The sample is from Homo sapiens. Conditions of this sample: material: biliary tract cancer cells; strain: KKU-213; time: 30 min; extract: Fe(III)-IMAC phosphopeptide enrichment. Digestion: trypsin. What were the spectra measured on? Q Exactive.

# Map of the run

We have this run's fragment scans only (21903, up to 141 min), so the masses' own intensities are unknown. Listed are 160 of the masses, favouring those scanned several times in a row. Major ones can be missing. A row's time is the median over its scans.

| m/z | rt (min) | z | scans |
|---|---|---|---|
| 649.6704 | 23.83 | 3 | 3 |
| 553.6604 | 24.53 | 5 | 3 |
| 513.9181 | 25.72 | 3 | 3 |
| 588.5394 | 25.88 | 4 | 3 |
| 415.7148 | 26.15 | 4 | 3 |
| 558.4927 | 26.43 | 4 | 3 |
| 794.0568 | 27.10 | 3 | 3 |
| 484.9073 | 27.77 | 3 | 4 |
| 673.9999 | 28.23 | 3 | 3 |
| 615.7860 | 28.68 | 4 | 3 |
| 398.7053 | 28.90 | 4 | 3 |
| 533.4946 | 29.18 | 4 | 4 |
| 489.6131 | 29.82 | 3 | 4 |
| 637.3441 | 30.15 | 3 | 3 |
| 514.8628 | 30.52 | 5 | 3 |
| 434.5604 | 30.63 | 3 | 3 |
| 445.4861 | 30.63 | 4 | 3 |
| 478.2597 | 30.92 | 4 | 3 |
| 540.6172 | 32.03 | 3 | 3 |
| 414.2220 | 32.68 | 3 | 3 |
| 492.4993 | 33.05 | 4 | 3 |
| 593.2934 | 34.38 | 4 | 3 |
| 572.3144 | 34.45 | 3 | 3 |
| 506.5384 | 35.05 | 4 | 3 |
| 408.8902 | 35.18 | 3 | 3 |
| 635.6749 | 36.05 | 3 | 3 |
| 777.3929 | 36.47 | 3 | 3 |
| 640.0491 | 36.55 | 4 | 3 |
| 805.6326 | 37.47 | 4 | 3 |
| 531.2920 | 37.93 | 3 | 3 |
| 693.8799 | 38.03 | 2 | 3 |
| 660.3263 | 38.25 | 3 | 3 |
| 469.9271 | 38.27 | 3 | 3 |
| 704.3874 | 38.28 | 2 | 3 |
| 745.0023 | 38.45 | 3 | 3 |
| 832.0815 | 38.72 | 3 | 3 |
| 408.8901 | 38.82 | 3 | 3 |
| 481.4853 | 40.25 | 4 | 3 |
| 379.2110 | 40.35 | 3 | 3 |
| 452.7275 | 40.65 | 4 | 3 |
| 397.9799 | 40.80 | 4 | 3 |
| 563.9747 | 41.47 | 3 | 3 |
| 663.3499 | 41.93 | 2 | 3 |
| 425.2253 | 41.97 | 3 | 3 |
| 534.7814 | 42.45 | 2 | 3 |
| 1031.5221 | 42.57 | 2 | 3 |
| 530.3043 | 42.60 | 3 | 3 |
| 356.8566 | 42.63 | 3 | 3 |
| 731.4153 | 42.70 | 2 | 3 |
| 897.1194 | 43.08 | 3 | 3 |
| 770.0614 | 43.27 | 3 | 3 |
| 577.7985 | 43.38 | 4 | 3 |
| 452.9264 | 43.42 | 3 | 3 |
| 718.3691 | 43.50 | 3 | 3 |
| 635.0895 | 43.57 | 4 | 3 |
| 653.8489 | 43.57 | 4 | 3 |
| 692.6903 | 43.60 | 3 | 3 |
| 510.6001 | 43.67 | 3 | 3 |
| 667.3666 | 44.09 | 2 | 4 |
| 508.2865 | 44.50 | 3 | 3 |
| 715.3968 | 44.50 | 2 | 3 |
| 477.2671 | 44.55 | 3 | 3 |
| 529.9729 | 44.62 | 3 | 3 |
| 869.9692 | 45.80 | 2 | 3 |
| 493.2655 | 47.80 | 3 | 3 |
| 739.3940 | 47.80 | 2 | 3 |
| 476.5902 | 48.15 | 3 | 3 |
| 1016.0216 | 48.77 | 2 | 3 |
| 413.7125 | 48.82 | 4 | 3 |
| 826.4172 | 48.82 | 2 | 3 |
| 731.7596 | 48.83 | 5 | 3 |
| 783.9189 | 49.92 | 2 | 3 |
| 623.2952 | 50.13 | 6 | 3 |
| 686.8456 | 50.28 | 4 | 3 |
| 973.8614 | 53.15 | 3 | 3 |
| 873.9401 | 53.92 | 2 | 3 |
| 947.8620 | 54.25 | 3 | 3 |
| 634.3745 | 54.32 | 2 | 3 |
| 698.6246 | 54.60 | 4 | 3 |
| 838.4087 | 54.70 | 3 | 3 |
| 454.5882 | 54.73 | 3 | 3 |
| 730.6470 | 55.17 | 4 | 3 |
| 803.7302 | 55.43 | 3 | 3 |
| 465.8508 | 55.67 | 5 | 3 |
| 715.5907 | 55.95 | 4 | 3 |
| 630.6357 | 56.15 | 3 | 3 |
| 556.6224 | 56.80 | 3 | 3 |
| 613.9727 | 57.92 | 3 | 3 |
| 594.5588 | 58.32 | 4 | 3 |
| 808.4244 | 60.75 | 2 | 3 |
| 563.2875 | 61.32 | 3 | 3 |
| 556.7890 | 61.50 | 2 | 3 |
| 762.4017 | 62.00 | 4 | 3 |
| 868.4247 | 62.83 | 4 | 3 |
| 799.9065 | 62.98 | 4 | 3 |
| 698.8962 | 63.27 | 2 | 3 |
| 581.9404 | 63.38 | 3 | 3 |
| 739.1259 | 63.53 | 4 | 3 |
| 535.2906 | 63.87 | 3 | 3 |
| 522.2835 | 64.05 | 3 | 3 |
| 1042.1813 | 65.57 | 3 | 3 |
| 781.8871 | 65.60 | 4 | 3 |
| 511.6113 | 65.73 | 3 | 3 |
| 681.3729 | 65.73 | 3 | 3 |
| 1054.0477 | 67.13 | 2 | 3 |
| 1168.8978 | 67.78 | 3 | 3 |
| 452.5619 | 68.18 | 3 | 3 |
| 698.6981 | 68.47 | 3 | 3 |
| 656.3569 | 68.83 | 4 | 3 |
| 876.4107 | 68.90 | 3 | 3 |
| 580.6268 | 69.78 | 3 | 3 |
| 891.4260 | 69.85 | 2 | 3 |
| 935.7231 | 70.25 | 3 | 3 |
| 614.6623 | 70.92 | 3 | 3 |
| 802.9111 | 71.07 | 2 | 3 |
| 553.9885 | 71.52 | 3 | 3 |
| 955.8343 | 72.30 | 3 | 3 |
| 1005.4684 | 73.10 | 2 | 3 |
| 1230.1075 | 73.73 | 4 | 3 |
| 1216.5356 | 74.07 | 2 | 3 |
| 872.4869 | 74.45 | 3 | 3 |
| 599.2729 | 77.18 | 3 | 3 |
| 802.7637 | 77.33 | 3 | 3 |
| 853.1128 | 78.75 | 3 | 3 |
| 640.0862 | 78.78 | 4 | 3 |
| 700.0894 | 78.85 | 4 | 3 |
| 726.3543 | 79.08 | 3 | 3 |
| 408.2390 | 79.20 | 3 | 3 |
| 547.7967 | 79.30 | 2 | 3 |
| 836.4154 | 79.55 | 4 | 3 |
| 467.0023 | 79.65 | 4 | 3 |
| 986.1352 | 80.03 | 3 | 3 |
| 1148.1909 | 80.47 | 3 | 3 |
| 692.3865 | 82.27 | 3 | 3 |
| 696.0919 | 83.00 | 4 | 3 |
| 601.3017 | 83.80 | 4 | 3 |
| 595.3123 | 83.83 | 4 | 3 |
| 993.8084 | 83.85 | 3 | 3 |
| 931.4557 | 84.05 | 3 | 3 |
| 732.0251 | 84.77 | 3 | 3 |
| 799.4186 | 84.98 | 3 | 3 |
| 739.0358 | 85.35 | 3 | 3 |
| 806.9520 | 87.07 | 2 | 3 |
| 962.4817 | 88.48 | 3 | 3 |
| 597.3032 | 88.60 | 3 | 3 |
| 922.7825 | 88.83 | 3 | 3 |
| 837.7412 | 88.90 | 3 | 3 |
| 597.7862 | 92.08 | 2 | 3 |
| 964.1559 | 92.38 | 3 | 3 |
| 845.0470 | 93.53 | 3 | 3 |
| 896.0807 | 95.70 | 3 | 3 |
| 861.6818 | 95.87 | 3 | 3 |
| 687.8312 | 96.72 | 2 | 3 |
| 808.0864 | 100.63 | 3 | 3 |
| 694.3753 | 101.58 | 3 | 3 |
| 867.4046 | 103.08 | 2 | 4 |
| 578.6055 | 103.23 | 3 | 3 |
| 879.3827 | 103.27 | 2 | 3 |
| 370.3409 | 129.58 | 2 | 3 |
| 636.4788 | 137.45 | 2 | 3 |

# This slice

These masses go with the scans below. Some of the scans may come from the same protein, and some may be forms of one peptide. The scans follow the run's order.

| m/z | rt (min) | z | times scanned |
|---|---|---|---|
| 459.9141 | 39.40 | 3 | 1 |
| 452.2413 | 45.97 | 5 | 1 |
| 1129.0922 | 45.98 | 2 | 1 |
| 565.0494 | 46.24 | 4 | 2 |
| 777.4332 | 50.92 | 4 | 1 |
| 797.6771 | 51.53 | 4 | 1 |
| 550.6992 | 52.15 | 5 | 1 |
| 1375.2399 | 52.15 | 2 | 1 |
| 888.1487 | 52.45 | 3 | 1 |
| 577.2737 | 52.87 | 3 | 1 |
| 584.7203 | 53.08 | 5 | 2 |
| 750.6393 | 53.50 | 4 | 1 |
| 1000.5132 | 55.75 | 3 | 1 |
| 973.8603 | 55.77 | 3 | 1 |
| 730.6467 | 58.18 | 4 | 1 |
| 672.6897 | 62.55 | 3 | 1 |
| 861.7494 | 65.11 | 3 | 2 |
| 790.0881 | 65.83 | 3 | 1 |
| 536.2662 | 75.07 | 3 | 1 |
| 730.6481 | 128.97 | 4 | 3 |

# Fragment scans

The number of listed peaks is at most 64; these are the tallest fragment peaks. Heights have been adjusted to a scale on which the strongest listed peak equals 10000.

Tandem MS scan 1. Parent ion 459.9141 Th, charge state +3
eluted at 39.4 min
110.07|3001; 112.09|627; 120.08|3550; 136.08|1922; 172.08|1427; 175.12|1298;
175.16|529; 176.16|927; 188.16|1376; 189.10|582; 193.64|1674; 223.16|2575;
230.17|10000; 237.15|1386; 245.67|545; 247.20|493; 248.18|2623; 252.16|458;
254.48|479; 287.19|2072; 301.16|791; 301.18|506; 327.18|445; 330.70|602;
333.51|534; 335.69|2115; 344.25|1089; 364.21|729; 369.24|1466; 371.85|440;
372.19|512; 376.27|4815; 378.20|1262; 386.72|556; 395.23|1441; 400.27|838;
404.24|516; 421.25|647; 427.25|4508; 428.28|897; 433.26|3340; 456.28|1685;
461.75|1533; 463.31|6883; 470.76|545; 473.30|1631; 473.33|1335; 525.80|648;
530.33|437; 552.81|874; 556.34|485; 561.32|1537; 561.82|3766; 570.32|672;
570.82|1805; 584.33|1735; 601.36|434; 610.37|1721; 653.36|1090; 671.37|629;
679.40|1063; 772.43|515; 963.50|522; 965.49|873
Putative peptide: (tmt)-RSQS(ph)FSK(tmt) (very high, 99%)
Source protein: Cordon-bleu protein-like 1 (COBLL1, Q53SF7)
Explained peaks:
- y1, 376.27
- y2, 463.31
- y3, 610.37
- b1²⁺, 193.64
- b2, 473.30
- b2²⁺, 237.15
- b3, 601.36
- b3²⁺, 301.18
- y4-H3PO4, 679.40
- b2-NH3, 456.28
- b3-NH3, 584.33
- b4-H3PO4²⁺, 335.69
- prec-H3PO4³⁺, 427.25
- imm. R-NH3, 112.09
- imm. F, 120.08
- intact tag, 230.17

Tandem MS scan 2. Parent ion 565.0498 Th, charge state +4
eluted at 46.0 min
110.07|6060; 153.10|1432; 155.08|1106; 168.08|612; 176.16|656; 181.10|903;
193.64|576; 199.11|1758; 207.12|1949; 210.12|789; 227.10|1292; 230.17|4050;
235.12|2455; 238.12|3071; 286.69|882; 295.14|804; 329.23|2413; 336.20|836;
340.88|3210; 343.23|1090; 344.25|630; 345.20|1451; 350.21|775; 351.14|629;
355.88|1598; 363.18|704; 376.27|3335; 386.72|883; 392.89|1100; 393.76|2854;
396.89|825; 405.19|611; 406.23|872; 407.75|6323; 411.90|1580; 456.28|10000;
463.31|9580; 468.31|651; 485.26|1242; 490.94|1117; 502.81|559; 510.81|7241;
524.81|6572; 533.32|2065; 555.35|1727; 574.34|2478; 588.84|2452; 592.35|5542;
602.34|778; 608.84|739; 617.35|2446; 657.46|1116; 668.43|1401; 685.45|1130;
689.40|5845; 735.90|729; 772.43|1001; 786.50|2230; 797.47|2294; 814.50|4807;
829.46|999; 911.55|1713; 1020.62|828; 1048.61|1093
Putative peptide: (tmt)-RVSLEPHQGPGT(ph)PESK(tmt) (very high, 99%)
Source protein: Nuclear mitotic apparatus protein 1 (NUMA1, Q14980)
Explained peaks:
- y1, 376.27
- y2, 463.31
- y3, 592.35
- y4, 689.40
- y4²⁺, 345.20
- b1²⁺, 193.64
- b3²⁺, 286.69
- b4, 685.45
- b4²⁺, 343.23
- b5, 814.50
- b5²⁺, 407.75
- b6, 911.55
- b6²⁺, 456.28
- b7, 1048.61
- b7²⁺, 524.81
- b7³⁺, 350.21
- b8²⁺, 588.84
- b8³⁺, 392.89
- b9²⁺, 617.35
- b9³⁺, 411.90
- y3-H2O, 574.34
- y4-H2O²⁺, 336.20
- y5-H3PO4, 772.43
- y5-H3PO4²⁺, 386.72
- y6-H3PO4, 829.46
- b2-NH3, 468.31
- b3-NH3, 555.35
- b4-NH3, 668.43
- b5-NH3, 797.47
- b9-NH3²⁺, 608.84
- b12-H3PO4²⁺, 735.90
- a4, 657.46
- a5, 786.50
- a7, 1020.62
- GP internal, 155.08
- EP-CO internal, 199.11
- PH-CO internal, 207.12
- EP internal, 227.10
- PH internal, 235.12
- PHQ internal, 363.18
- imm. H, 110.07
- intact tag, 230.17

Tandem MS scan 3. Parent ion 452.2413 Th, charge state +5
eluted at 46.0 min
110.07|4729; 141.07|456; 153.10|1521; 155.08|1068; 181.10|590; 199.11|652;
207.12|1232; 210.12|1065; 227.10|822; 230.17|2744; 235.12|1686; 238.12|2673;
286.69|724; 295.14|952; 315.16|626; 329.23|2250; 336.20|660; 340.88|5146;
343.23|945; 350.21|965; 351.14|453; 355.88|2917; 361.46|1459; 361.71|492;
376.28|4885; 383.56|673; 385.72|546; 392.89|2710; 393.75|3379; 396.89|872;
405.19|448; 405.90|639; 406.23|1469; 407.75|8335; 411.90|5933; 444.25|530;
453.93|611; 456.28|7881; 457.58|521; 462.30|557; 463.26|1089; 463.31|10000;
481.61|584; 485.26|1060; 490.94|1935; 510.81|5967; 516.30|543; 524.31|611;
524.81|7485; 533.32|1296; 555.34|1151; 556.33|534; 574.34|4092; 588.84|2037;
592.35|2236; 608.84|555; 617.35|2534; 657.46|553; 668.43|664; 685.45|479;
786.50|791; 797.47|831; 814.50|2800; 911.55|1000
The same neutral mass as scan 2, at another charge and at about the same time. The peaks in common include that scan's b7³⁺, b8²⁺, b8³⁺, b9²⁺, b9³⁺, y1, y2 and y3.
Putative peptide: (tmt)-RVSLEPHQGPGT(ph)PESK(tmt) (very high, 98%)
Source protein: Nuclear mitotic apparatus protein 1 (NUMA1, Q14980)
Explained peaks:
- y1, 376.28
- y2, 463.31
- y3, 592.35
- b3²⁺, 286.69
- b4, 685.45
- b4²⁺, 343.23
- b5, 814.50
- b5²⁺, 407.75
- b6, 911.55
- b6²⁺, 456.28
- b7²⁺, 524.81
- b7³⁺, 350.21
- b8²⁺, 588.84
- b8³⁺, 392.89
- b9²⁺, 617.35
- b9³⁺, 411.90
- b10³⁺, 444.25
- b11³⁺, 463.26
- y3-H2O, 574.34
- y4-H2O²⁺, 336.20
- b3-NH3, 555.34
- b4-NH3, 668.43
- b5-NH3, 797.47
- b7-NH3²⁺, 516.30
- b9-NH3²⁺, 608.84
- a4, 657.46
- a5, 786.50
- GP internal, 155.08
- EP-CO internal, 199.11
- PH-CO internal, 207.12
- EP internal, 227.10
- PH internal, 235.12
- imm. H, 110.07
- intact tag, 230.17

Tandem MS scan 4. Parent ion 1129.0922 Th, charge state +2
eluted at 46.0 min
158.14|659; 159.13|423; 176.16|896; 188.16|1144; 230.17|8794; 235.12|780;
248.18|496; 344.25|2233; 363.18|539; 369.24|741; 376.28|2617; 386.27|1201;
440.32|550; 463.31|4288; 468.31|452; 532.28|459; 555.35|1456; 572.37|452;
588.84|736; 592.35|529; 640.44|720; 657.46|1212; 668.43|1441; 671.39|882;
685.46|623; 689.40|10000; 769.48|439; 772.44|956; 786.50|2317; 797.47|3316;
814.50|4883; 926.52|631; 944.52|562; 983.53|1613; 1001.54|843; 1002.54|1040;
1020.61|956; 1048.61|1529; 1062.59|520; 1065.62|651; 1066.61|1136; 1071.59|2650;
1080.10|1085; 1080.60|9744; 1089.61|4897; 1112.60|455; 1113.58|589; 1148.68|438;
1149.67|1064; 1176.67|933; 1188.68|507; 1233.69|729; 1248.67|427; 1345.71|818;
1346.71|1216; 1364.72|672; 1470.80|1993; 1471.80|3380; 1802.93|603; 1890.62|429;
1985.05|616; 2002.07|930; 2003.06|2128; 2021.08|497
The same neutral mass as scan 2, at another charge and at about the same time. Recurring here: that scan's b4, b5, b7, b8²⁺, y1, y2, y3 and y4.
Putative peptide: (tmt)-RVSLEPHQGPGT(ph)PESK(tmt) (very high, 99%)
Source protein: Nuclear mitotic apparatus protein 1 (NUMA1, Q14980)
Explained peaks:
- y1, 376.28
- y2, 463.31
- y3, 592.35
- y4, 689.40
- b1, 386.27
- b3, 572.37
- b4, 685.46
- b5, 814.50
- b7, 1048.61
- b8, 1176.67
- b8²⁺, 588.84
- b9, 1233.69
- y4-H2O, 671.39
- y5-H3PO4, 772.44
- y7-H3PO4, 926.52
- y8-H3PO4, 983.53
- y11-H3PO4, 1345.71
- b2-NH3, 468.31
- b3-NH3, 555.35
- b4-NH3, 668.43
- b5-NH3, 797.47
- b12-H3PO4, 1470.80
- a4, 657.46
- a5, 786.50
- a7, 1020.61
- a8, 1148.68
- prec-H3PO4²⁺, 1080.10
- PH internal, 235.12
- PHQ internal, 363.18
- intact tag, 230.17
- y11-H3PO4 isotope, 1346.71
- b12-H3PO4 isotope, 1471.80

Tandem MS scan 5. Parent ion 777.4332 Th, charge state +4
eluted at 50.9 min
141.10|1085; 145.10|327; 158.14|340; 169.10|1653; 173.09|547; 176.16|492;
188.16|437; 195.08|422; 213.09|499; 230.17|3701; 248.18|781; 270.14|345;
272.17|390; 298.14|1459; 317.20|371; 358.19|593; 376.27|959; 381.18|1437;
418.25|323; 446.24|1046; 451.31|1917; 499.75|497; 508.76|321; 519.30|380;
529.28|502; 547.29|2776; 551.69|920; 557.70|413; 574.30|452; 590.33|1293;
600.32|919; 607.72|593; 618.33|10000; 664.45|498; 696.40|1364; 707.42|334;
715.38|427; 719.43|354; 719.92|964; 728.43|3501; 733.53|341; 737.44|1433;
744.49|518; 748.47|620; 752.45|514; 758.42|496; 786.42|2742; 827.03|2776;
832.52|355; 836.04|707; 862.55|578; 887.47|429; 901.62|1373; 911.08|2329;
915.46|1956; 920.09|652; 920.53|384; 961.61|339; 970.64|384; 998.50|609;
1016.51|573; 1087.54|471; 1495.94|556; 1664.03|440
Putative peptide: (tmt)-SETAPAETATPAPVEK(tmt)S(ph)PAK(tmt)K(tmt) (very high, 99%)
Source protein: Histone H1.5 (H1-5, P16401)
Explained peaks:
- y1, 376.27
- y2, 733.53
- y4, 901.62
- y4²⁺, 451.31
- b1, 317.20
- b2, 446.24
- b3, 547.29
- b4, 618.33
- b5, 715.38
- b6, 786.42
- b7, 915.46
- b8, 1016.51
- b9, 1087.54
- y5-H3PO4, 970.64
- y6-H3PO4²⁺, 664.45
- y9-H3PO4²⁺, 827.03
- y10-H3PO4²⁺, 862.55
- y11-H3PO4²⁺, 911.08
- y12-H3PO4²⁺, 961.61
- b3-H2O, 529.28
- b4-H2O, 600.32
- b8-H2O, 998.50
- a2, 418.25
- a3, 519.30
- a4, 590.33
- a6, 758.42
- a7, 887.47
- AP-CO internal, 141.10
- TA-CO internal, 145.10
- AP internal, 169.10
- TA internal, 173.09
- TAP internal, 270.14
- PAE internal, 298.14
- intact tag, 230.17

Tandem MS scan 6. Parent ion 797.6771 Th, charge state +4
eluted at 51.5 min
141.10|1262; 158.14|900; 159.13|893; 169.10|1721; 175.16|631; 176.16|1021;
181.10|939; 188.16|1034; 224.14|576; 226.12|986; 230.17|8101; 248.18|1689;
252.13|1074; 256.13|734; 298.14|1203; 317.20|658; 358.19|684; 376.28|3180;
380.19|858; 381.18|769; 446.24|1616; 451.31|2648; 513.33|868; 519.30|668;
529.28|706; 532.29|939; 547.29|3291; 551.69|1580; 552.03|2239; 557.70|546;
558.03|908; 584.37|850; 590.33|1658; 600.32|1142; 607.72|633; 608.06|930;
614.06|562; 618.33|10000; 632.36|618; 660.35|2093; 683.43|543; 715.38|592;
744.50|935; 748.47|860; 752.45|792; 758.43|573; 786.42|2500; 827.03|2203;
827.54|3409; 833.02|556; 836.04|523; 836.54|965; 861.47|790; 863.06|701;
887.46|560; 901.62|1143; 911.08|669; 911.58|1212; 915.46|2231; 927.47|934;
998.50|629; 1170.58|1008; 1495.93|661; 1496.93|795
Putative peptide: (tmt)-SETAPAETAT(ph)PAPVEK(tmt)S(ph)PAK(tmt)K(tmt) with an M+1 precursor (high, 90%); alternatively (tmt)-SETAPAET(ph)ATPAPVEK(tmt)S(ph)PAK(tmt)K(tmt) with an M+1 precursor (very low, 10%)
The fragments leave the site open.
Source protein: Histone H1.5 (H1-5, P16401)
Explained peaks, assuming the first:
- y1, 376.28
- y4, 901.62
- y4²⁺, 451.31
- b1, 317.20
- b2, 446.24
- b3, 547.29
- b4, 618.33
- b5, 715.38
- b6, 786.42
- b7, 915.46
- y9-H3PO4²⁺, 827.03
- y11-H3PO4²⁺, 911.08
- b3-H2O, 529.28
- b4-H2O, 600.32
- b8-H2O, 998.50
- b10-H3PO4, 1170.58
- a3, 519.30
- a4, 590.33
- a6, 758.43
- a7, 887.46
- PAE internal, 298.14
- intact tag, 230.17
- y9-H3PO4²⁺ isotope, 827.54
- y11-H3PO4²⁺ isotope, 911.58

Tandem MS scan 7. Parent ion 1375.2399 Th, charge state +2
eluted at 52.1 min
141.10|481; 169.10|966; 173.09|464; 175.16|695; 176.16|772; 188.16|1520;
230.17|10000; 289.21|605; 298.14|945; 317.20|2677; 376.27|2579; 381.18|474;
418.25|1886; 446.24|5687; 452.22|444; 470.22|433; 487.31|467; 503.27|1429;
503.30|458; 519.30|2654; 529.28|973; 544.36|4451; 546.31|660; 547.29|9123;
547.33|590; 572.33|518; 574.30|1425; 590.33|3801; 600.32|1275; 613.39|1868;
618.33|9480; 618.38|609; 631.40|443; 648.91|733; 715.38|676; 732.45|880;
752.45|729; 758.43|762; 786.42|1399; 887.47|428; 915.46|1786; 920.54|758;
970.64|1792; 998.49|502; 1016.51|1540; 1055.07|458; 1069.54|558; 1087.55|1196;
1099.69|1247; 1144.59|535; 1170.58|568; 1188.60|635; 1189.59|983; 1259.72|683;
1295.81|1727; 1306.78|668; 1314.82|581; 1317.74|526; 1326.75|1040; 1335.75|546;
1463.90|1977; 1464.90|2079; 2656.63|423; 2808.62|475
Compared with scan 5, this peptide measures about 357.24 Da lighter. Recurring here: scan 5's b3, b4, b5, b6, b7, b8, b9 and y1.
Putative peptide: (tmt)-SETAPAETATPAPVEK(tmt)S(ph)PAK(tmt) (very high, 99%)
Source protein: Histone H1.5 (H1-5, P16401)
Explained peaks:
- y1, 376.27
- y3, 544.36
- b1, 317.20
- b2, 446.24
- b3, 547.29
- b4, 618.33
- b5, 715.38
- b6, 786.42
- b7, 915.46
- b8, 1016.51
- b9, 1087.55
- b10, 1188.60
- y4-H3PO4, 613.39
- y5-H3PO4, 970.64
- y6-H3PO4, 1099.69
- y8-H3PO4, 1295.81
- y10-H3PO4, 1463.90
- y10-H3PO4²⁺, 732.45
- b3-H2O, 529.28
- b4-H2O, 600.32
- b8-H2O, 998.49
- b9-H2O, 1069.54
- b10-H2O, 1170.58
- a1, 289.21
- a2, 418.25
- a3, 519.30
- a4, 590.33
- a6, 758.43
- a7, 887.47
- AP-CO internal, 141.10
- AP internal, 169.10
- TA internal, 173.09
- PAE internal, 298.14
- PAETA internal, 470.22
- EK(tmt) internal, 487.31
- intact tag, 230.17
- y10-H3PO4 isotope, 1464.90

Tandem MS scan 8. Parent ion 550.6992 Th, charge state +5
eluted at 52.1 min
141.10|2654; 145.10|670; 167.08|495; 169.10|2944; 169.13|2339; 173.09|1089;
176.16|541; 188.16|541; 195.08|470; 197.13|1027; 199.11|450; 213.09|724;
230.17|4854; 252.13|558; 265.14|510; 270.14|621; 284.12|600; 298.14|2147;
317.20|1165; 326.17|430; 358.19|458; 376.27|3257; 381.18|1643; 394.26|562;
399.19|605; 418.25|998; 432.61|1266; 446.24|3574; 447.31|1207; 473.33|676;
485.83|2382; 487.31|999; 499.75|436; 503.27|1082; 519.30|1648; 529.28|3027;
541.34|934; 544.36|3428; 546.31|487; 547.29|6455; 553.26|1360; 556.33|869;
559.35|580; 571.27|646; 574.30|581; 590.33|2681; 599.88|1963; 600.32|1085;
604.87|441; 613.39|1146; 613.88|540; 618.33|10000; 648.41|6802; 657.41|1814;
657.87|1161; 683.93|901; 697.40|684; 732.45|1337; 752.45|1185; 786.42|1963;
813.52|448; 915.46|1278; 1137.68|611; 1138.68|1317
The same neutral mass as scan 7, at another charge and at about the same time. The peaks in common include that scan's b1, b2, b3, b4, b6, b7, y1 and y3.
Putative peptide: (tmt)-SETAPAETATPAPVEK(tmt)S(ph)PAK(tmt) (very high, 99%)
Source protein: Histone H1.5 (H1-5, P16401)
Explained peaks:
- y1, 376.27
- y2, 447.31
- y3, 544.36
- y8²⁺, 697.40
- b1, 317.20
- b2, 446.24
- b3, 547.29
- b4, 618.33
- b6, 786.42
- b7, 915.46
- y4-H3PO4, 613.39
- y5-H3PO4²⁺, 485.83
- y6-H2O²⁺, 590.33
- y7-H3PO4²⁺, 599.88
- y8-H3PO4²⁺, 648.41
- y9-H3PO4²⁺, 683.93
- y10-H3PO4²⁺, 732.45
- b3-H2O, 529.28
- b4-H2O, 600.32
- a2, 418.25
- a3, 519.30
- AP-CO internal, 141.10
- TA-CO internal, 145.10
- AP internal, 169.10
- PV-CO internal, 169.13
- TA internal, 173.09
- PV internal, 197.13
- TP internal, 199.11
- TAP-H2O internal, 252.13
- TAP internal, 270.14
- PAE internal, 298.14
- PVE internal, 326.17
- ETAP internal, 399.19
- EK(tmt) internal, 487.31
- PAETAT internal, 571.27
- intact tag, 230.17

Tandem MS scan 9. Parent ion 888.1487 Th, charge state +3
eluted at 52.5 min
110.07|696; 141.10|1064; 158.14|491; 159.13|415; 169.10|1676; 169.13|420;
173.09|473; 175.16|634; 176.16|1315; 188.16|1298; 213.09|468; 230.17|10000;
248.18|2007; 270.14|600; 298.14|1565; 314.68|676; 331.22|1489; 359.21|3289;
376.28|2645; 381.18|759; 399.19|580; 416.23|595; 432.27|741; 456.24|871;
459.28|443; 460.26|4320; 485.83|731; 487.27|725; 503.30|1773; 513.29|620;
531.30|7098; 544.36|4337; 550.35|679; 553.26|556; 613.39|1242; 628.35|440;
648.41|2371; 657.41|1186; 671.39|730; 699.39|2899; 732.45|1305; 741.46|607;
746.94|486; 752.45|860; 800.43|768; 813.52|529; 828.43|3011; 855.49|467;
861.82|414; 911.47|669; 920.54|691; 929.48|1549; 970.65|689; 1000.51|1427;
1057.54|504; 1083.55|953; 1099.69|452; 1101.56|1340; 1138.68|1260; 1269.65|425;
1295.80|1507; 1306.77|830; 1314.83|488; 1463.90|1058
Against scan 8, this peptide measures about 87.04 Da lighter. The peaks in common include scan 8's y1 and y3. Shifted by that mass: scan 8's b2 to 359.21 (b1 here), b3 to 460.26 (b2 here), b4 to 531.30 (b3 here), b6 to 699.39 (b5 here), b7 to 828.43 (b6 here).
Putative peptide: (tmt)-ETAPAETATPAPVEK(tmt)S(ph)PAK(tmt) (very high, 99%)
Source protein: Histone H1.5 (H1-5, P16401)
Explained peaks:
- y1, 376.28
- y3, 544.36
- b1, 359.21
- b2, 460.26
- b3, 531.30
- b4, 628.35
- b5, 699.39
- b6, 828.43
- b7, 929.48
- b8, 1000.51
- b9, 1101.56
- b11, 1269.65
- y4-H3PO4, 613.39
- y5-H3PO4, 970.65
- y5-H3PO4²⁺, 485.83
- y6-H3PO4, 1099.69
- y6-H3PO4²⁺, 550.35
- y8-H3PO4, 1295.80
- y8-H3PO4²⁺, 648.41
- y10-H3PO4, 1463.90
- y10-H3PO4²⁺, 732.45
- b3-H2O, 513.29
- b7-H2O, 911.47
- b9-H2O, 1083.55
- a1, 331.22
- a2, 432.27
- a3, 503.30
- a5, 671.39
- a6, 800.43
- prec-H3PO4³⁺, 855.49
- AP-CO internal, 141.10
- AP internal, 169.10
- TA internal, 173.09
- TAP internal, 270.14
- PAE internal, 298.14
- PAET internal, 399.19
- intact tag, 230.17

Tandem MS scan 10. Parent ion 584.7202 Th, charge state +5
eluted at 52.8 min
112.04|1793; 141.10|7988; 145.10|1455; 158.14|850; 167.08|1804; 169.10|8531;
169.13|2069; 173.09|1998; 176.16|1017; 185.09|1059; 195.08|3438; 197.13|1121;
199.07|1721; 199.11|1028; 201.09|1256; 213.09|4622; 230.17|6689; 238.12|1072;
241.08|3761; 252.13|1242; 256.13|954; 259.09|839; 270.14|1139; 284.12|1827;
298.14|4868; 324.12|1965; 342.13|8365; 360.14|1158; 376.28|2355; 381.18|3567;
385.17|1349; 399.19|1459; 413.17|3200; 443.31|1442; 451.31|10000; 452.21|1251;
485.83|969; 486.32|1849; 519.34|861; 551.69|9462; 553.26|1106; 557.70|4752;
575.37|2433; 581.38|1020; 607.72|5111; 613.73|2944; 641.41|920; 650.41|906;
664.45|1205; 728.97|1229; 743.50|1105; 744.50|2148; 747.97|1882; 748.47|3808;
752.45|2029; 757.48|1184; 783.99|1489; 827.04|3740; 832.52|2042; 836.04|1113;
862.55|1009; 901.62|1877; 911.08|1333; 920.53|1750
Against scan 5, the neutral mass is about 187.14 Da lighter. The peaks in common include scan 5's y1, y4 and y4²⁺.
Putative peptide: (ac)-SETAPAETATPAPVEK(tmt)S(ph)PAK(tmt)K(tmt) (very high, 99%)
Source protein: Histone H1.5 (H1-5, P16401)
Explained peaks:
- y1, 376.28
- y4, 901.62
- y4²⁺, 451.31
- b2, 259.09
- b3, 360.14
- y5-H3PO4²⁺, 485.83
- y6-H3PO4²⁺, 664.45
- y7-H3PO4²⁺, 728.97
- y9-H3PO4²⁺, 827.04
- y10-H3PO4²⁺, 862.55
- y11-H3PO4²⁺, 911.08
- b2-H2O, 241.08
- b3-H2O, 342.13
- b4-H2O, 413.17
- TAP-H2O internal, 252.13
- TAP internal, 270.14
- PAE internal, 298.14
- ETAP internal, 399.19
- intact tag, 230.17

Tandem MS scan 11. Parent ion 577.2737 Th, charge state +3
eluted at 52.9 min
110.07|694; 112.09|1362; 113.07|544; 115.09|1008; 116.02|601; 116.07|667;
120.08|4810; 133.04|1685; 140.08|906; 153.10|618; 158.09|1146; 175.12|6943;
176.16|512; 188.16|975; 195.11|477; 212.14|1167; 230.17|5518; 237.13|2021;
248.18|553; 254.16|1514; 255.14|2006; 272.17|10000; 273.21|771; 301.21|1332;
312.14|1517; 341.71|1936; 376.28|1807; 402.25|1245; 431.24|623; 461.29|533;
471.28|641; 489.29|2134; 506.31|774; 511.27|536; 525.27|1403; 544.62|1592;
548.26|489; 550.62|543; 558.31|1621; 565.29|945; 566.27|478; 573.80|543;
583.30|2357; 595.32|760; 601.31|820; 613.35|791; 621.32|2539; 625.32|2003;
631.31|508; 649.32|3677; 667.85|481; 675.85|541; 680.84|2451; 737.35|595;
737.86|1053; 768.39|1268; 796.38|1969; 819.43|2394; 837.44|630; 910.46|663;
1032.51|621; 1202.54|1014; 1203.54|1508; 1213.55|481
Putative peptide: (tmt)-ATSC(cam)FPRPMT(ph)PR (very high, 99%)
Source protein: Nuclear mitotic apparatus protein 1 (NUMA1, Q14980)
Explained peaks:
- y1, 175.12
- y2, 272.17
- b1, 301.21
- b2, 402.25
- b3, 489.29
- b4, 649.32
- b5, 796.38
- b7²⁺, 525.27
- b8²⁺, 573.80
- y1-NH3, 158.09
- y2-H2O, 254.16
- y2-NH3, 255.14
- y5-H3PO4, 583.30
- b3-H2O, 471.28
- b4-H2O, 631.31
- b7-NH3, 1032.51
- b8-NH3²⁺, 565.29
- b10-H3PO4²⁺, 680.84
- a1, 273.21
- a3, 461.29
- a4, 621.32
- a5, 768.39
- prec-H3PO4³⁺, 544.62
- imm. R-NH3, 112.09
- imm. F, 120.08
- imm. C(cam), 133.04
- intact tag, 230.17

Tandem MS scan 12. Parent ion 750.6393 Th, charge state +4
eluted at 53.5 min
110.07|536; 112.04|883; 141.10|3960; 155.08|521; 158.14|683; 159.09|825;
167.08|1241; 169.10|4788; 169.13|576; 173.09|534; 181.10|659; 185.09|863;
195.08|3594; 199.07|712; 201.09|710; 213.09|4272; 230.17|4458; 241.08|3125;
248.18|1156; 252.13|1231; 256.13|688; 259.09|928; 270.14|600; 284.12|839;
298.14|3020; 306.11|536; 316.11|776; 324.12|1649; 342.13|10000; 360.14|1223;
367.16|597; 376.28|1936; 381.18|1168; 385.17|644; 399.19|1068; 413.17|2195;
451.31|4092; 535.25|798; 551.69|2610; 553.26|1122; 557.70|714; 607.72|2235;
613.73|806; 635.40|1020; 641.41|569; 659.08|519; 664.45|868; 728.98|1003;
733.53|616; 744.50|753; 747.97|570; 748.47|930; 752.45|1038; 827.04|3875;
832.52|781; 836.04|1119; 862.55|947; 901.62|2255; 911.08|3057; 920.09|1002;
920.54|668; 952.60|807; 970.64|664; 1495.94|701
Relative to scan 10, this peptide measures about 79.96 Da heavier. Recurring here: scan 10's b2, b3, y1, y4 and y4²⁺.
Putative peptide: (ac)-SETAPAETAT(ph)PAPVEK(tmt)S(ph)PAK(tmt)K(tmt) (moderate, 80%); alternatively (ac)-SETAPAET(ph)ATPAPVEK(tmt)S(ph)PAK(tmt)K(tmt) (very low, 15%)
The fragments leave the site open.
Source protein: Histone H1.5 (H1-5, P16401)
Explained peaks, assuming the first:
- y1, 376.28
- y2, 733.53
- y4, 901.62
- y4²⁺, 451.31
- b2, 259.09
- b3, 360.14
- y5-H3PO4, 970.64
- y6-H3PO4²⁺, 664.45
- y7-H3PO4²⁺, 728.98
- y9-H3PO4²⁺, 827.04
- y10-H3PO4²⁺, 862.55
- y11-H3PO4²⁺, 911.08
- b2-H2O, 241.08
- b3-H2O, 342.13
- b4-H2O, 413.17
- TAP-H2O internal, 252.13
- TAP internal, 270.14
- PAE internal, 298.14
- ETAP internal, 399.19
- intact tag, 230.17

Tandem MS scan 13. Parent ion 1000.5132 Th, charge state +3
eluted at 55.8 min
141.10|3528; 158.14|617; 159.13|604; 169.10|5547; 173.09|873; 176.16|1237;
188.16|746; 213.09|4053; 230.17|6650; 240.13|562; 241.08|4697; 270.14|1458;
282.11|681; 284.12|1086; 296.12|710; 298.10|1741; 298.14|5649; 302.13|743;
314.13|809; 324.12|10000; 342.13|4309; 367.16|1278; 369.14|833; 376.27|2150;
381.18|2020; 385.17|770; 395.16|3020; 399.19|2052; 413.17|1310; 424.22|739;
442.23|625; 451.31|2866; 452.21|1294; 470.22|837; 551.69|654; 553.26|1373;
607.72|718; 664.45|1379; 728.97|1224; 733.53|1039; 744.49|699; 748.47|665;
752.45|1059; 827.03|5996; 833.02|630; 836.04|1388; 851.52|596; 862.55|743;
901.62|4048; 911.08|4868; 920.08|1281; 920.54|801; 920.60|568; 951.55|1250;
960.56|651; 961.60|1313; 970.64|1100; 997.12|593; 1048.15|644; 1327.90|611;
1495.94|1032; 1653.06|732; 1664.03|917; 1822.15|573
Compared with scan 10, this peptide measures about 79.95 Da heavier. The peaks in common include scan 10's y1, y4 and y4²⁺.
Putative peptide: (ac)-S(ph)ETAPAETATPAPVEK(tmt)S(ph)PAK(tmt)K(tmt) (low, 55%); alternatively (ac)-SET(ph)APAETATPAPVEK(tmt)S(ph)PAK(tmt)K(tmt) (very low, 30%); alternatively (ac)-SETAPAET(ph)ATPAPVEK(tmt)S(ph)PAK(tmt)K(tmt) (very low, 10%)
The fragments leave the site open.
Source protein: Histone H1.5 (H1-5, P16401)
Explained peaks, assuming the first:
- y1, 376.27
- y2, 733.53
- y4, 901.62
- y4²⁺, 451.31
- y5-H3PO4, 970.64
- y6-H3PO4, 1327.90
- y6-H3PO4²⁺, 664.45
- y7-H3PO4²⁺, 728.97
- y9-H3PO4, 1653.06
- y9-H3PO4²⁺, 827.03
- y10-H3PO4²⁺, 862.55
- y11-H3PO4²⁺, 911.08
- y11-NH3²⁺, 951.55
- y12-H3PO4²⁺, 961.60
- y13-H3PO4²⁺, 997.12
- b2-H3PO4, 241.08
- b3-H3PO4, 342.13
- b4-H3PO4, 413.17
- APA internal, 240.13
- TAP internal, 270.14
- ETA-H2O internal, 284.12
- PAE internal, 298.14
- ETA internal, 302.13
- ETAP internal, 399.19
- PAETA internal, 470.22
- PAPVEK(tmt) internal, 851.52
- intact tag, 230.17

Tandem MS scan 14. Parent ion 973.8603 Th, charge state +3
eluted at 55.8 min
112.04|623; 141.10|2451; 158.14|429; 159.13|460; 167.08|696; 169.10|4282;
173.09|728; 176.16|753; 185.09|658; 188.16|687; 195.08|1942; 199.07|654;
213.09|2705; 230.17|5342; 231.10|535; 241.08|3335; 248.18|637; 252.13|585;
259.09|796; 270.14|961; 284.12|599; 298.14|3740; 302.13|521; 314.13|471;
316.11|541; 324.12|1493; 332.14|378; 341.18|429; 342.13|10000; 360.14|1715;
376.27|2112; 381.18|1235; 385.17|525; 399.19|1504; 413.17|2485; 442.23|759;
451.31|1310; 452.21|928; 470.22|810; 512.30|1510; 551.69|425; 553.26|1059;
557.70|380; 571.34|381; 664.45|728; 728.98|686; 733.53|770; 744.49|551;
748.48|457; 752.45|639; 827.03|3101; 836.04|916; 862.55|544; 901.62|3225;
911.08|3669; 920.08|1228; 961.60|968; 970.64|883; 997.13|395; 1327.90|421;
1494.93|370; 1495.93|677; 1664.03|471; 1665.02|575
The same neutral mass as scan 10, in a different charge state, but 3 min later. Recurring here: scan 10's b2, b3, y1, y4 and y4²⁺.
Putative peptide: (ac)-SETAPAETATPAPVEK(tmt)S(ph)PAK(tmt)K(tmt) (very high, 99%)
Source protein: Histone H1.5 (H1-5, P16401)
Explained peaks:
- y1, 376.27
- y2, 733.53
- y4, 901.62
- y4²⁺, 451.31
- b2, 259.09
- b3, 360.14
- y5-H3PO4, 970.64
- y6-H3PO4, 1327.90
- y6-H3PO4²⁺, 664.45
- y7-H3PO4²⁺, 728.98
- y9-H3PO4²⁺, 827.03
- y10-H3PO4²⁺, 862.55
- y11-H3PO4²⁺, 911.08
- y12-H3PO4²⁺, 961.60
- y13-H3PO4²⁺, 997.13
- b2-H2O, 241.08
- b3-H2O, 342.13
- b4-H2O, 413.17
- a2, 231.10
- a3, 332.14
- AP-CO internal, 141.10
- AP internal, 169.10
- TA internal, 173.09
- TAP-H2O internal, 252.13
- TAP internal, 270.14
- ETA-H2O internal, 284.12
- PAE internal, 298.14
- ETA internal, 302.13
- TAPA internal, 341.18
- ETAP internal, 399.19
- PAETA internal, 470.22
- intact tag, 230.17

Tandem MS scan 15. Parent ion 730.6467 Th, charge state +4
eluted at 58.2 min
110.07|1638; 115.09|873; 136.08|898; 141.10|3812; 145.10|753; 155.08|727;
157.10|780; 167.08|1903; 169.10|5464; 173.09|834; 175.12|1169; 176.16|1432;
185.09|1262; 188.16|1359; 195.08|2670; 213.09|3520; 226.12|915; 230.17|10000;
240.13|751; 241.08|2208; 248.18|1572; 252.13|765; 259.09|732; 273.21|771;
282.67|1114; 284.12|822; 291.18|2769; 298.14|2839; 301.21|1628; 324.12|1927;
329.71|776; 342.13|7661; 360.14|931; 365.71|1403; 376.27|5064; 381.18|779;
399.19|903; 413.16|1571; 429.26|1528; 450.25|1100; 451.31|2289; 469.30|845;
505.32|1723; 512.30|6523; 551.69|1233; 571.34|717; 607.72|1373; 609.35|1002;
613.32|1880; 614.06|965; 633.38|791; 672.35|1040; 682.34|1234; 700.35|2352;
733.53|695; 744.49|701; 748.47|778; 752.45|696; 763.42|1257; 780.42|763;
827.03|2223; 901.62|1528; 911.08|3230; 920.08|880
The same neutral mass as scan 14, in a different charge state, but 2 min later. Recurring here: scan 14's b2, b3, y1, y2, y4 and y4²⁺.
Putative peptide: (ac)-SETAPAETATPAPVEK(tmt)S(ph)PAK(tmt)K(tmt) (moderate, 80%); alternatively (ac)-SETAPAETAT(ph)PAPVEK(tmt)SPAK(tmt)K(tmt) (very low, 5%)
The fragments leave the site open.
Source protein: Histone H1.5 (H1-5, P16401)
Explained peaks, assuming the first:
- y1, 376.27
- y2, 733.53
- y4, 901.62
- y4²⁺, 451.31
- b2, 259.09
- b3, 360.14
- y9-H3PO4²⁺, 827.03
- y11-H3PO4²⁺, 911.08
- b2-H2O, 241.08
- b3-H2O, 342.13
- b4-H2O, 413.16
- APA internal, 240.13
- PAE internal, 298.14
- ETAP internal, 399.19
- intact tag, 230.17

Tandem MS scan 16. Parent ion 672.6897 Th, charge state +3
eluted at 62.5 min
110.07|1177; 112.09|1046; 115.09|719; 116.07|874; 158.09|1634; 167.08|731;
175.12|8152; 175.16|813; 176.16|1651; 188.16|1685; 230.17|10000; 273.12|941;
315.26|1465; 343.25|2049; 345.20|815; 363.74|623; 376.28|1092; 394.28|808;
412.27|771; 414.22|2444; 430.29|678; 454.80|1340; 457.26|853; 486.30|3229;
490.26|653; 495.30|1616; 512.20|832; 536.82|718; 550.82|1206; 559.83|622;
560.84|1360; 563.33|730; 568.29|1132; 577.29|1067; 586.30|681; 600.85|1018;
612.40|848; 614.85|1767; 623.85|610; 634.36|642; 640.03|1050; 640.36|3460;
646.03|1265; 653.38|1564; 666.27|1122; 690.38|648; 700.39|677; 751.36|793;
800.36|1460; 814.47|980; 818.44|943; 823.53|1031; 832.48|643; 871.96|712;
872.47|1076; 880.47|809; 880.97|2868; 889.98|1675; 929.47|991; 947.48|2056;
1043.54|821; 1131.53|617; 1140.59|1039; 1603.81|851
Putative peptide: (tmt)-LSK(tmt)S(ph)DEQLSSLDR (high, 90%)
Source protein: Rap guanine nucleotide exchange factor 1 (RAPGEF1, Q13905)
Explained peaks:
- y1, 175.12
- y4, 490.26
- y5, 577.29
- y6, 690.38
- y7, 818.44
- y8, 947.48
- b1, 343.25
- b2, 430.29
- b3²⁺, 394.28
- y1-NH3, 158.09
- y2-NH3, 273.12
- y8-H2O, 929.47
- y10-H3PO4, 1131.53
- b2-H2O, 412.27
- b5-H3PO4²⁺, 486.30
- b6-H3PO4²⁺, 550.82
- b7-H3PO4²⁺, 614.85
- a1, 315.26
- prec-H3PO4³⁺, 640.03
- imm. R-NH3, 112.09
- intact tag, 230.17

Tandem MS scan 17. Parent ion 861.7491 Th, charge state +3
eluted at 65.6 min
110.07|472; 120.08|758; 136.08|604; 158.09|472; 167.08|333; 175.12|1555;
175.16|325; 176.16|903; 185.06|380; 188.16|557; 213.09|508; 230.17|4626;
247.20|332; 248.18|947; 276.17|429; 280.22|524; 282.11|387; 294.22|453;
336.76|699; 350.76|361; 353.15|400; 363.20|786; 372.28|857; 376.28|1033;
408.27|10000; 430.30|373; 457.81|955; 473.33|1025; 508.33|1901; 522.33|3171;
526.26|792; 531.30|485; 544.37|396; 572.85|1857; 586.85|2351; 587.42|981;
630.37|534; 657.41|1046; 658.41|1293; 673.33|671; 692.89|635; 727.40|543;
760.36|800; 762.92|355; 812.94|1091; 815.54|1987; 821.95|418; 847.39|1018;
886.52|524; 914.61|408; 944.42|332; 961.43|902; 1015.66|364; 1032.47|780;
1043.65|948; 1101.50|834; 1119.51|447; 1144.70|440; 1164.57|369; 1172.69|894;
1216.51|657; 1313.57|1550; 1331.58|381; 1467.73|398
Putative peptide: (tmt)-K(tmt)LDVEEPDS(ph)ANSSFYSTR (very high, 99%)
Source protein: Nuclear mitotic apparatus protein 1 (NUMA1, Q14980)
Explained peaks:
- y1, 175.12
- y2, 276.17
- y3, 363.20
- y4, 526.26
- y5, 673.33
- y6, 760.36
- y7, 847.39
- y8, 961.43
- y9, 1032.47
- b1, 587.42
- b1²⁺, 294.22
- b2²⁺, 350.76
- b3, 815.54
- b3²⁺, 408.27
- b4, 914.61
- b4²⁺, 457.81
- b5, 1043.65
- b5²⁺, 522.33
- b6, 1172.69
- b6²⁺, 586.85
- b8²⁺, 692.89
- y1-NH3, 158.09
- y8-NH3, 944.42
- y10-H3PO4, 1101.50
- y11-H3PO4, 1216.51
- y12-H3PO4, 1313.57
- b9-H3PO4²⁺, 727.40
- b10-H3PO4²⁺, 762.92
- a5, 1015.66
- a6, 1144.70
- PD internal, 213.09
- imm. F, 120.08
- imm. Y, 136.08
- intact tag, 230.17

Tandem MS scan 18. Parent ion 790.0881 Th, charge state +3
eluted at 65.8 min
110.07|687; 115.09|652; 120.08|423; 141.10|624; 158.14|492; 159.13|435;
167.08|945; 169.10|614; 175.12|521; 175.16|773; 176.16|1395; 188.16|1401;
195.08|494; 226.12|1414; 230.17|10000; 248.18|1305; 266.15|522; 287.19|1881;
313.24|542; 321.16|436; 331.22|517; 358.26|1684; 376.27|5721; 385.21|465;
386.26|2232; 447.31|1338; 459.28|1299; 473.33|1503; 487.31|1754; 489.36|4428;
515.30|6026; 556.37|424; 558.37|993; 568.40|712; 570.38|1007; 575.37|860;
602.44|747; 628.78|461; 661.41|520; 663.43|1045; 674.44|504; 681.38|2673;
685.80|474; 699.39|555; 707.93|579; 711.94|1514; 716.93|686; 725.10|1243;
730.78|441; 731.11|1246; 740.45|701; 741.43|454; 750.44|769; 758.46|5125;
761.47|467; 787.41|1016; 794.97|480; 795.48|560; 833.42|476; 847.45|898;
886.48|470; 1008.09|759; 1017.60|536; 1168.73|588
Putative peptide: (tmt)-GVEPS(ph)PS(ph)PIK(tmt)PGDIK(tmt) (very high, 99%)
Source protein: Ubiquitin recognition factor in ER-associated degradation protein 1 (UFD1, Q92890)
Explained peaks:
- y1, 376.27
- y2, 489.36
- y4, 661.41
- y5, 758.46
- y6²⁺, 558.37
- y8²⁺, 663.43
- b1, 287.19
- b2, 386.26
- b3, 515.30
- y5-H2O, 740.45
- y5-NH3, 741.43
- b5-H3PO4, 681.38
- a2, 358.26
- a3, 487.31
- PIK(tmt) internal, 568.40
- intact tag, 230.17

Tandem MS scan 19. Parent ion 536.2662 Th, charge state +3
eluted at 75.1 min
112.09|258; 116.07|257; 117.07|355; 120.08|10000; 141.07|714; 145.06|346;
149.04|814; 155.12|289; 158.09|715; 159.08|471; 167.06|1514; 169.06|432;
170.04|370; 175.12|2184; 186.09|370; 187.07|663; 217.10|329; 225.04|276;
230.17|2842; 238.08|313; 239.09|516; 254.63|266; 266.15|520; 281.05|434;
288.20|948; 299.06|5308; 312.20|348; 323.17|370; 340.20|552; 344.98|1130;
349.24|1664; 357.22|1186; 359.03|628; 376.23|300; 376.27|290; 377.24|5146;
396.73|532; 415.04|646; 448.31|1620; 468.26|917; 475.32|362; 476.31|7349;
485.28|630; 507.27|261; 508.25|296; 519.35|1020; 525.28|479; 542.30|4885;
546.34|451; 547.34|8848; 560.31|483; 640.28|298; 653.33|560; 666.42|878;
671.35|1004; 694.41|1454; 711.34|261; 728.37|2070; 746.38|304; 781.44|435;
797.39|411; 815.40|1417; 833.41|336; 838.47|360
Putative peptide: (tmt)-FVAFSGEGQS(ph)LR (very high, 99%)
Source protein: Ubiquitin recognition factor in ER-associated degradation protein 1 (UFD1, Q92890)
Explained peaks:
- y1, 175.12
- y2, 288.20
- y5, 640.28
- b1, 377.24
- b2, 476.31
- b3, 547.34
- b4, 694.41
- b5, 781.44
- b6, 838.47
- y1-NH3, 158.09
- y3-H3PO4, 357.22
- y4-H3PO4, 485.28
- y5-H3PO4, 542.30
- y6-H3PO4, 671.35
- y7-H3PO4, 728.37
- y8-H3PO4, 815.40
- a1, 349.24
- a2, 448.31
- a3, 519.35
- a4, 666.42
- SG-CO internal, 117.07
- SG internal, 145.06
- GE-CO internal, 159.08
- GE-H2O internal, 169.06
- GQ internal, 186.09
- GE internal, 187.07
- imm. R-NH3, 112.09
- imm. F, 120.08
- intact tag, 230.17

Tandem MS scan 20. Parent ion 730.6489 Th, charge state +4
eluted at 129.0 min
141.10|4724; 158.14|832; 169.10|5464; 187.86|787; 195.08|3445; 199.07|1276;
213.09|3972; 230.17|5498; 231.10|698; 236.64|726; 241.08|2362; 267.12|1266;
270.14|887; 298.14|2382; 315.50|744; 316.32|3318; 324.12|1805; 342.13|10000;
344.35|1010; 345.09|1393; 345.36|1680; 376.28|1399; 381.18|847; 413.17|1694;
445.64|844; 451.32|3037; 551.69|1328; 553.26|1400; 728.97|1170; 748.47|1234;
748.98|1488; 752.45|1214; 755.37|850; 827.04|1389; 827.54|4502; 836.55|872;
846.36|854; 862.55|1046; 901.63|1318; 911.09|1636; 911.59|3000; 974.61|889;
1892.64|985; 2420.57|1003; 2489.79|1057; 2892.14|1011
The same neutral mass as scan 10, in a different charge state, but 76 min later. Shared peaks include scan 10's y1, y4 and y4²⁺.
Putative peptide: (ac)-SETAPAETATPAPVEK(tmt)S(ph)PAK(tmt)K(tmt) (high, 90%)
Source protein: Histone H1.5 (H1-5, P16401)
Explained peaks:
- y1, 376.28
- y4, 901.63
- y4²⁺, 451.32
- y7-H3PO4²⁺, 728.97
- y9-H3PO4²⁺, 827.04
- y10-H3PO4²⁺, 862.55
- y11-H3PO4²⁺, 911.09
- b2-H2O, 241.08
- b3-H2O, 342.13
- b4-H2O, 413.17
- a2, 231.10
- TAP internal, 270.14
- PAE internal, 298.14
- intact tag, 230.17
- y11-H3PO4²⁺ isotope, 911.59

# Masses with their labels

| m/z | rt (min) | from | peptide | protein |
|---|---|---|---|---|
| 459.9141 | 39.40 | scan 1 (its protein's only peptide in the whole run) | (tmt)-RSQS(ph)FSK(tmt) | COBLL1 (rests on one peptide) |
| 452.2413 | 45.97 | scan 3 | (tmt)-RVSLEPHQGPGT(ph)PESK(tmt) | NUMA1 |
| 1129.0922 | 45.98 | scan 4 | (tmt)-RVSLEPHQGPGT(ph)PESK(tmt) | NUMA1 |
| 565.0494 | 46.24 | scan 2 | (tmt)-RVSLEPHQGPGT(ph)PESK(tmt) | NUMA1 |
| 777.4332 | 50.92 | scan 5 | (tmt)-SETAPAETATPAPVEK(tmt)S(ph)PAK(tmt)K(tmt) | H1-5 |
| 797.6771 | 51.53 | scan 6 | (tmt)-SETAPAETAT(ph)PAPVEK(tmt)S(ph)PAK(tmt)K(tmt) with an M+1 precursor (site uncertain) | H1-5 |
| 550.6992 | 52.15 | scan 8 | (tmt)-SETAPAETATPAPVEK(tmt)S(ph)PAK(tmt) | H1-5 |
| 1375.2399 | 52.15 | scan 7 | (tmt)-SETAPAETATPAPVEK(tmt)S(ph)PAK(tmt) | H1-5 |
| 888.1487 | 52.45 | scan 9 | (tmt)-ETAPAETATPAPVEK(tmt)S(ph)PAK(tmt) | H1-5 |
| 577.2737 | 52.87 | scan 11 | (tmt)-ATSC(cam)FPRPMT(ph)PR | NUMA1 |
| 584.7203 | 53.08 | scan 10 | (ac)-SETAPAETATPAPVEK(tmt)S(ph)PAK(tmt)K(tmt) | H1-5 |
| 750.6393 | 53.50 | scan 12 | (ac)-SETAPAETAT(ph)PAPVEK(tmt)S(ph)PAK(tmt)K(tmt) (site uncertain) | H1-5 |
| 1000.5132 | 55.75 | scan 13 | (ac)-S(ph)ETAPAETATPAPVEK(tmt)S(ph)PAK(tmt)K(tmt) (site uncertain) | H1-5 |
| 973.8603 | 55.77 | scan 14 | (ac)-SETAPAETATPAPVEK(tmt)S(ph)PAK(tmt)K(tmt) | H1-5 |
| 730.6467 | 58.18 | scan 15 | (ac)-SETAPAETATPAPVEK(tmt)S(ph)PAK(tmt)K(tmt) (site uncertain) | H1-5 |
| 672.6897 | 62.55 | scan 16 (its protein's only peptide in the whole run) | (tmt)-LSK(tmt)S(ph)DEQLSSLDR | RAPGEF1 (rests on one peptide) |
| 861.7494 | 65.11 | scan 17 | (tmt)-K(tmt)LDVEEPDS(ph)ANSSFYSTR | NUMA1 |
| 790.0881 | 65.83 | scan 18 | (tmt)-GVEPS(ph)PS(ph)PIK(tmt)PGDIK(tmt) | UFD1 |
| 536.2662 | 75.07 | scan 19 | (tmt)-FVAFSGEGQS(ph)LR | UFD1 |
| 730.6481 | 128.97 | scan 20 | (ac)-SETAPAETATPAPVEK(tmt)S(ph)PAK(tmt)K(tmt) | H1-5 |

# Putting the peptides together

- Scans 2, 3, 4, 11 and 17: 3 peptides of Nuclear mitotic apparatus protein 1 (NUMA1, Q14980). These scans cover residues 1822-1839, 1989-2004 and 2006-2017 of its 2115 residues.
- Scans 5, 6, 7, 8, 9, 10, 12, 13, 14, 15 and 20: 3 peptides of Histone H1.5 (H1-5, P16401). These scans cover residues 2-22 of its 226 residues.
- Scans 18 and 19: 2 peptides of Ubiquitin recognition factor in ER-associated degradation protein 1 (UFD1, Q92890). These scans cover residues 241-255 and 290-301 of its 307 residues.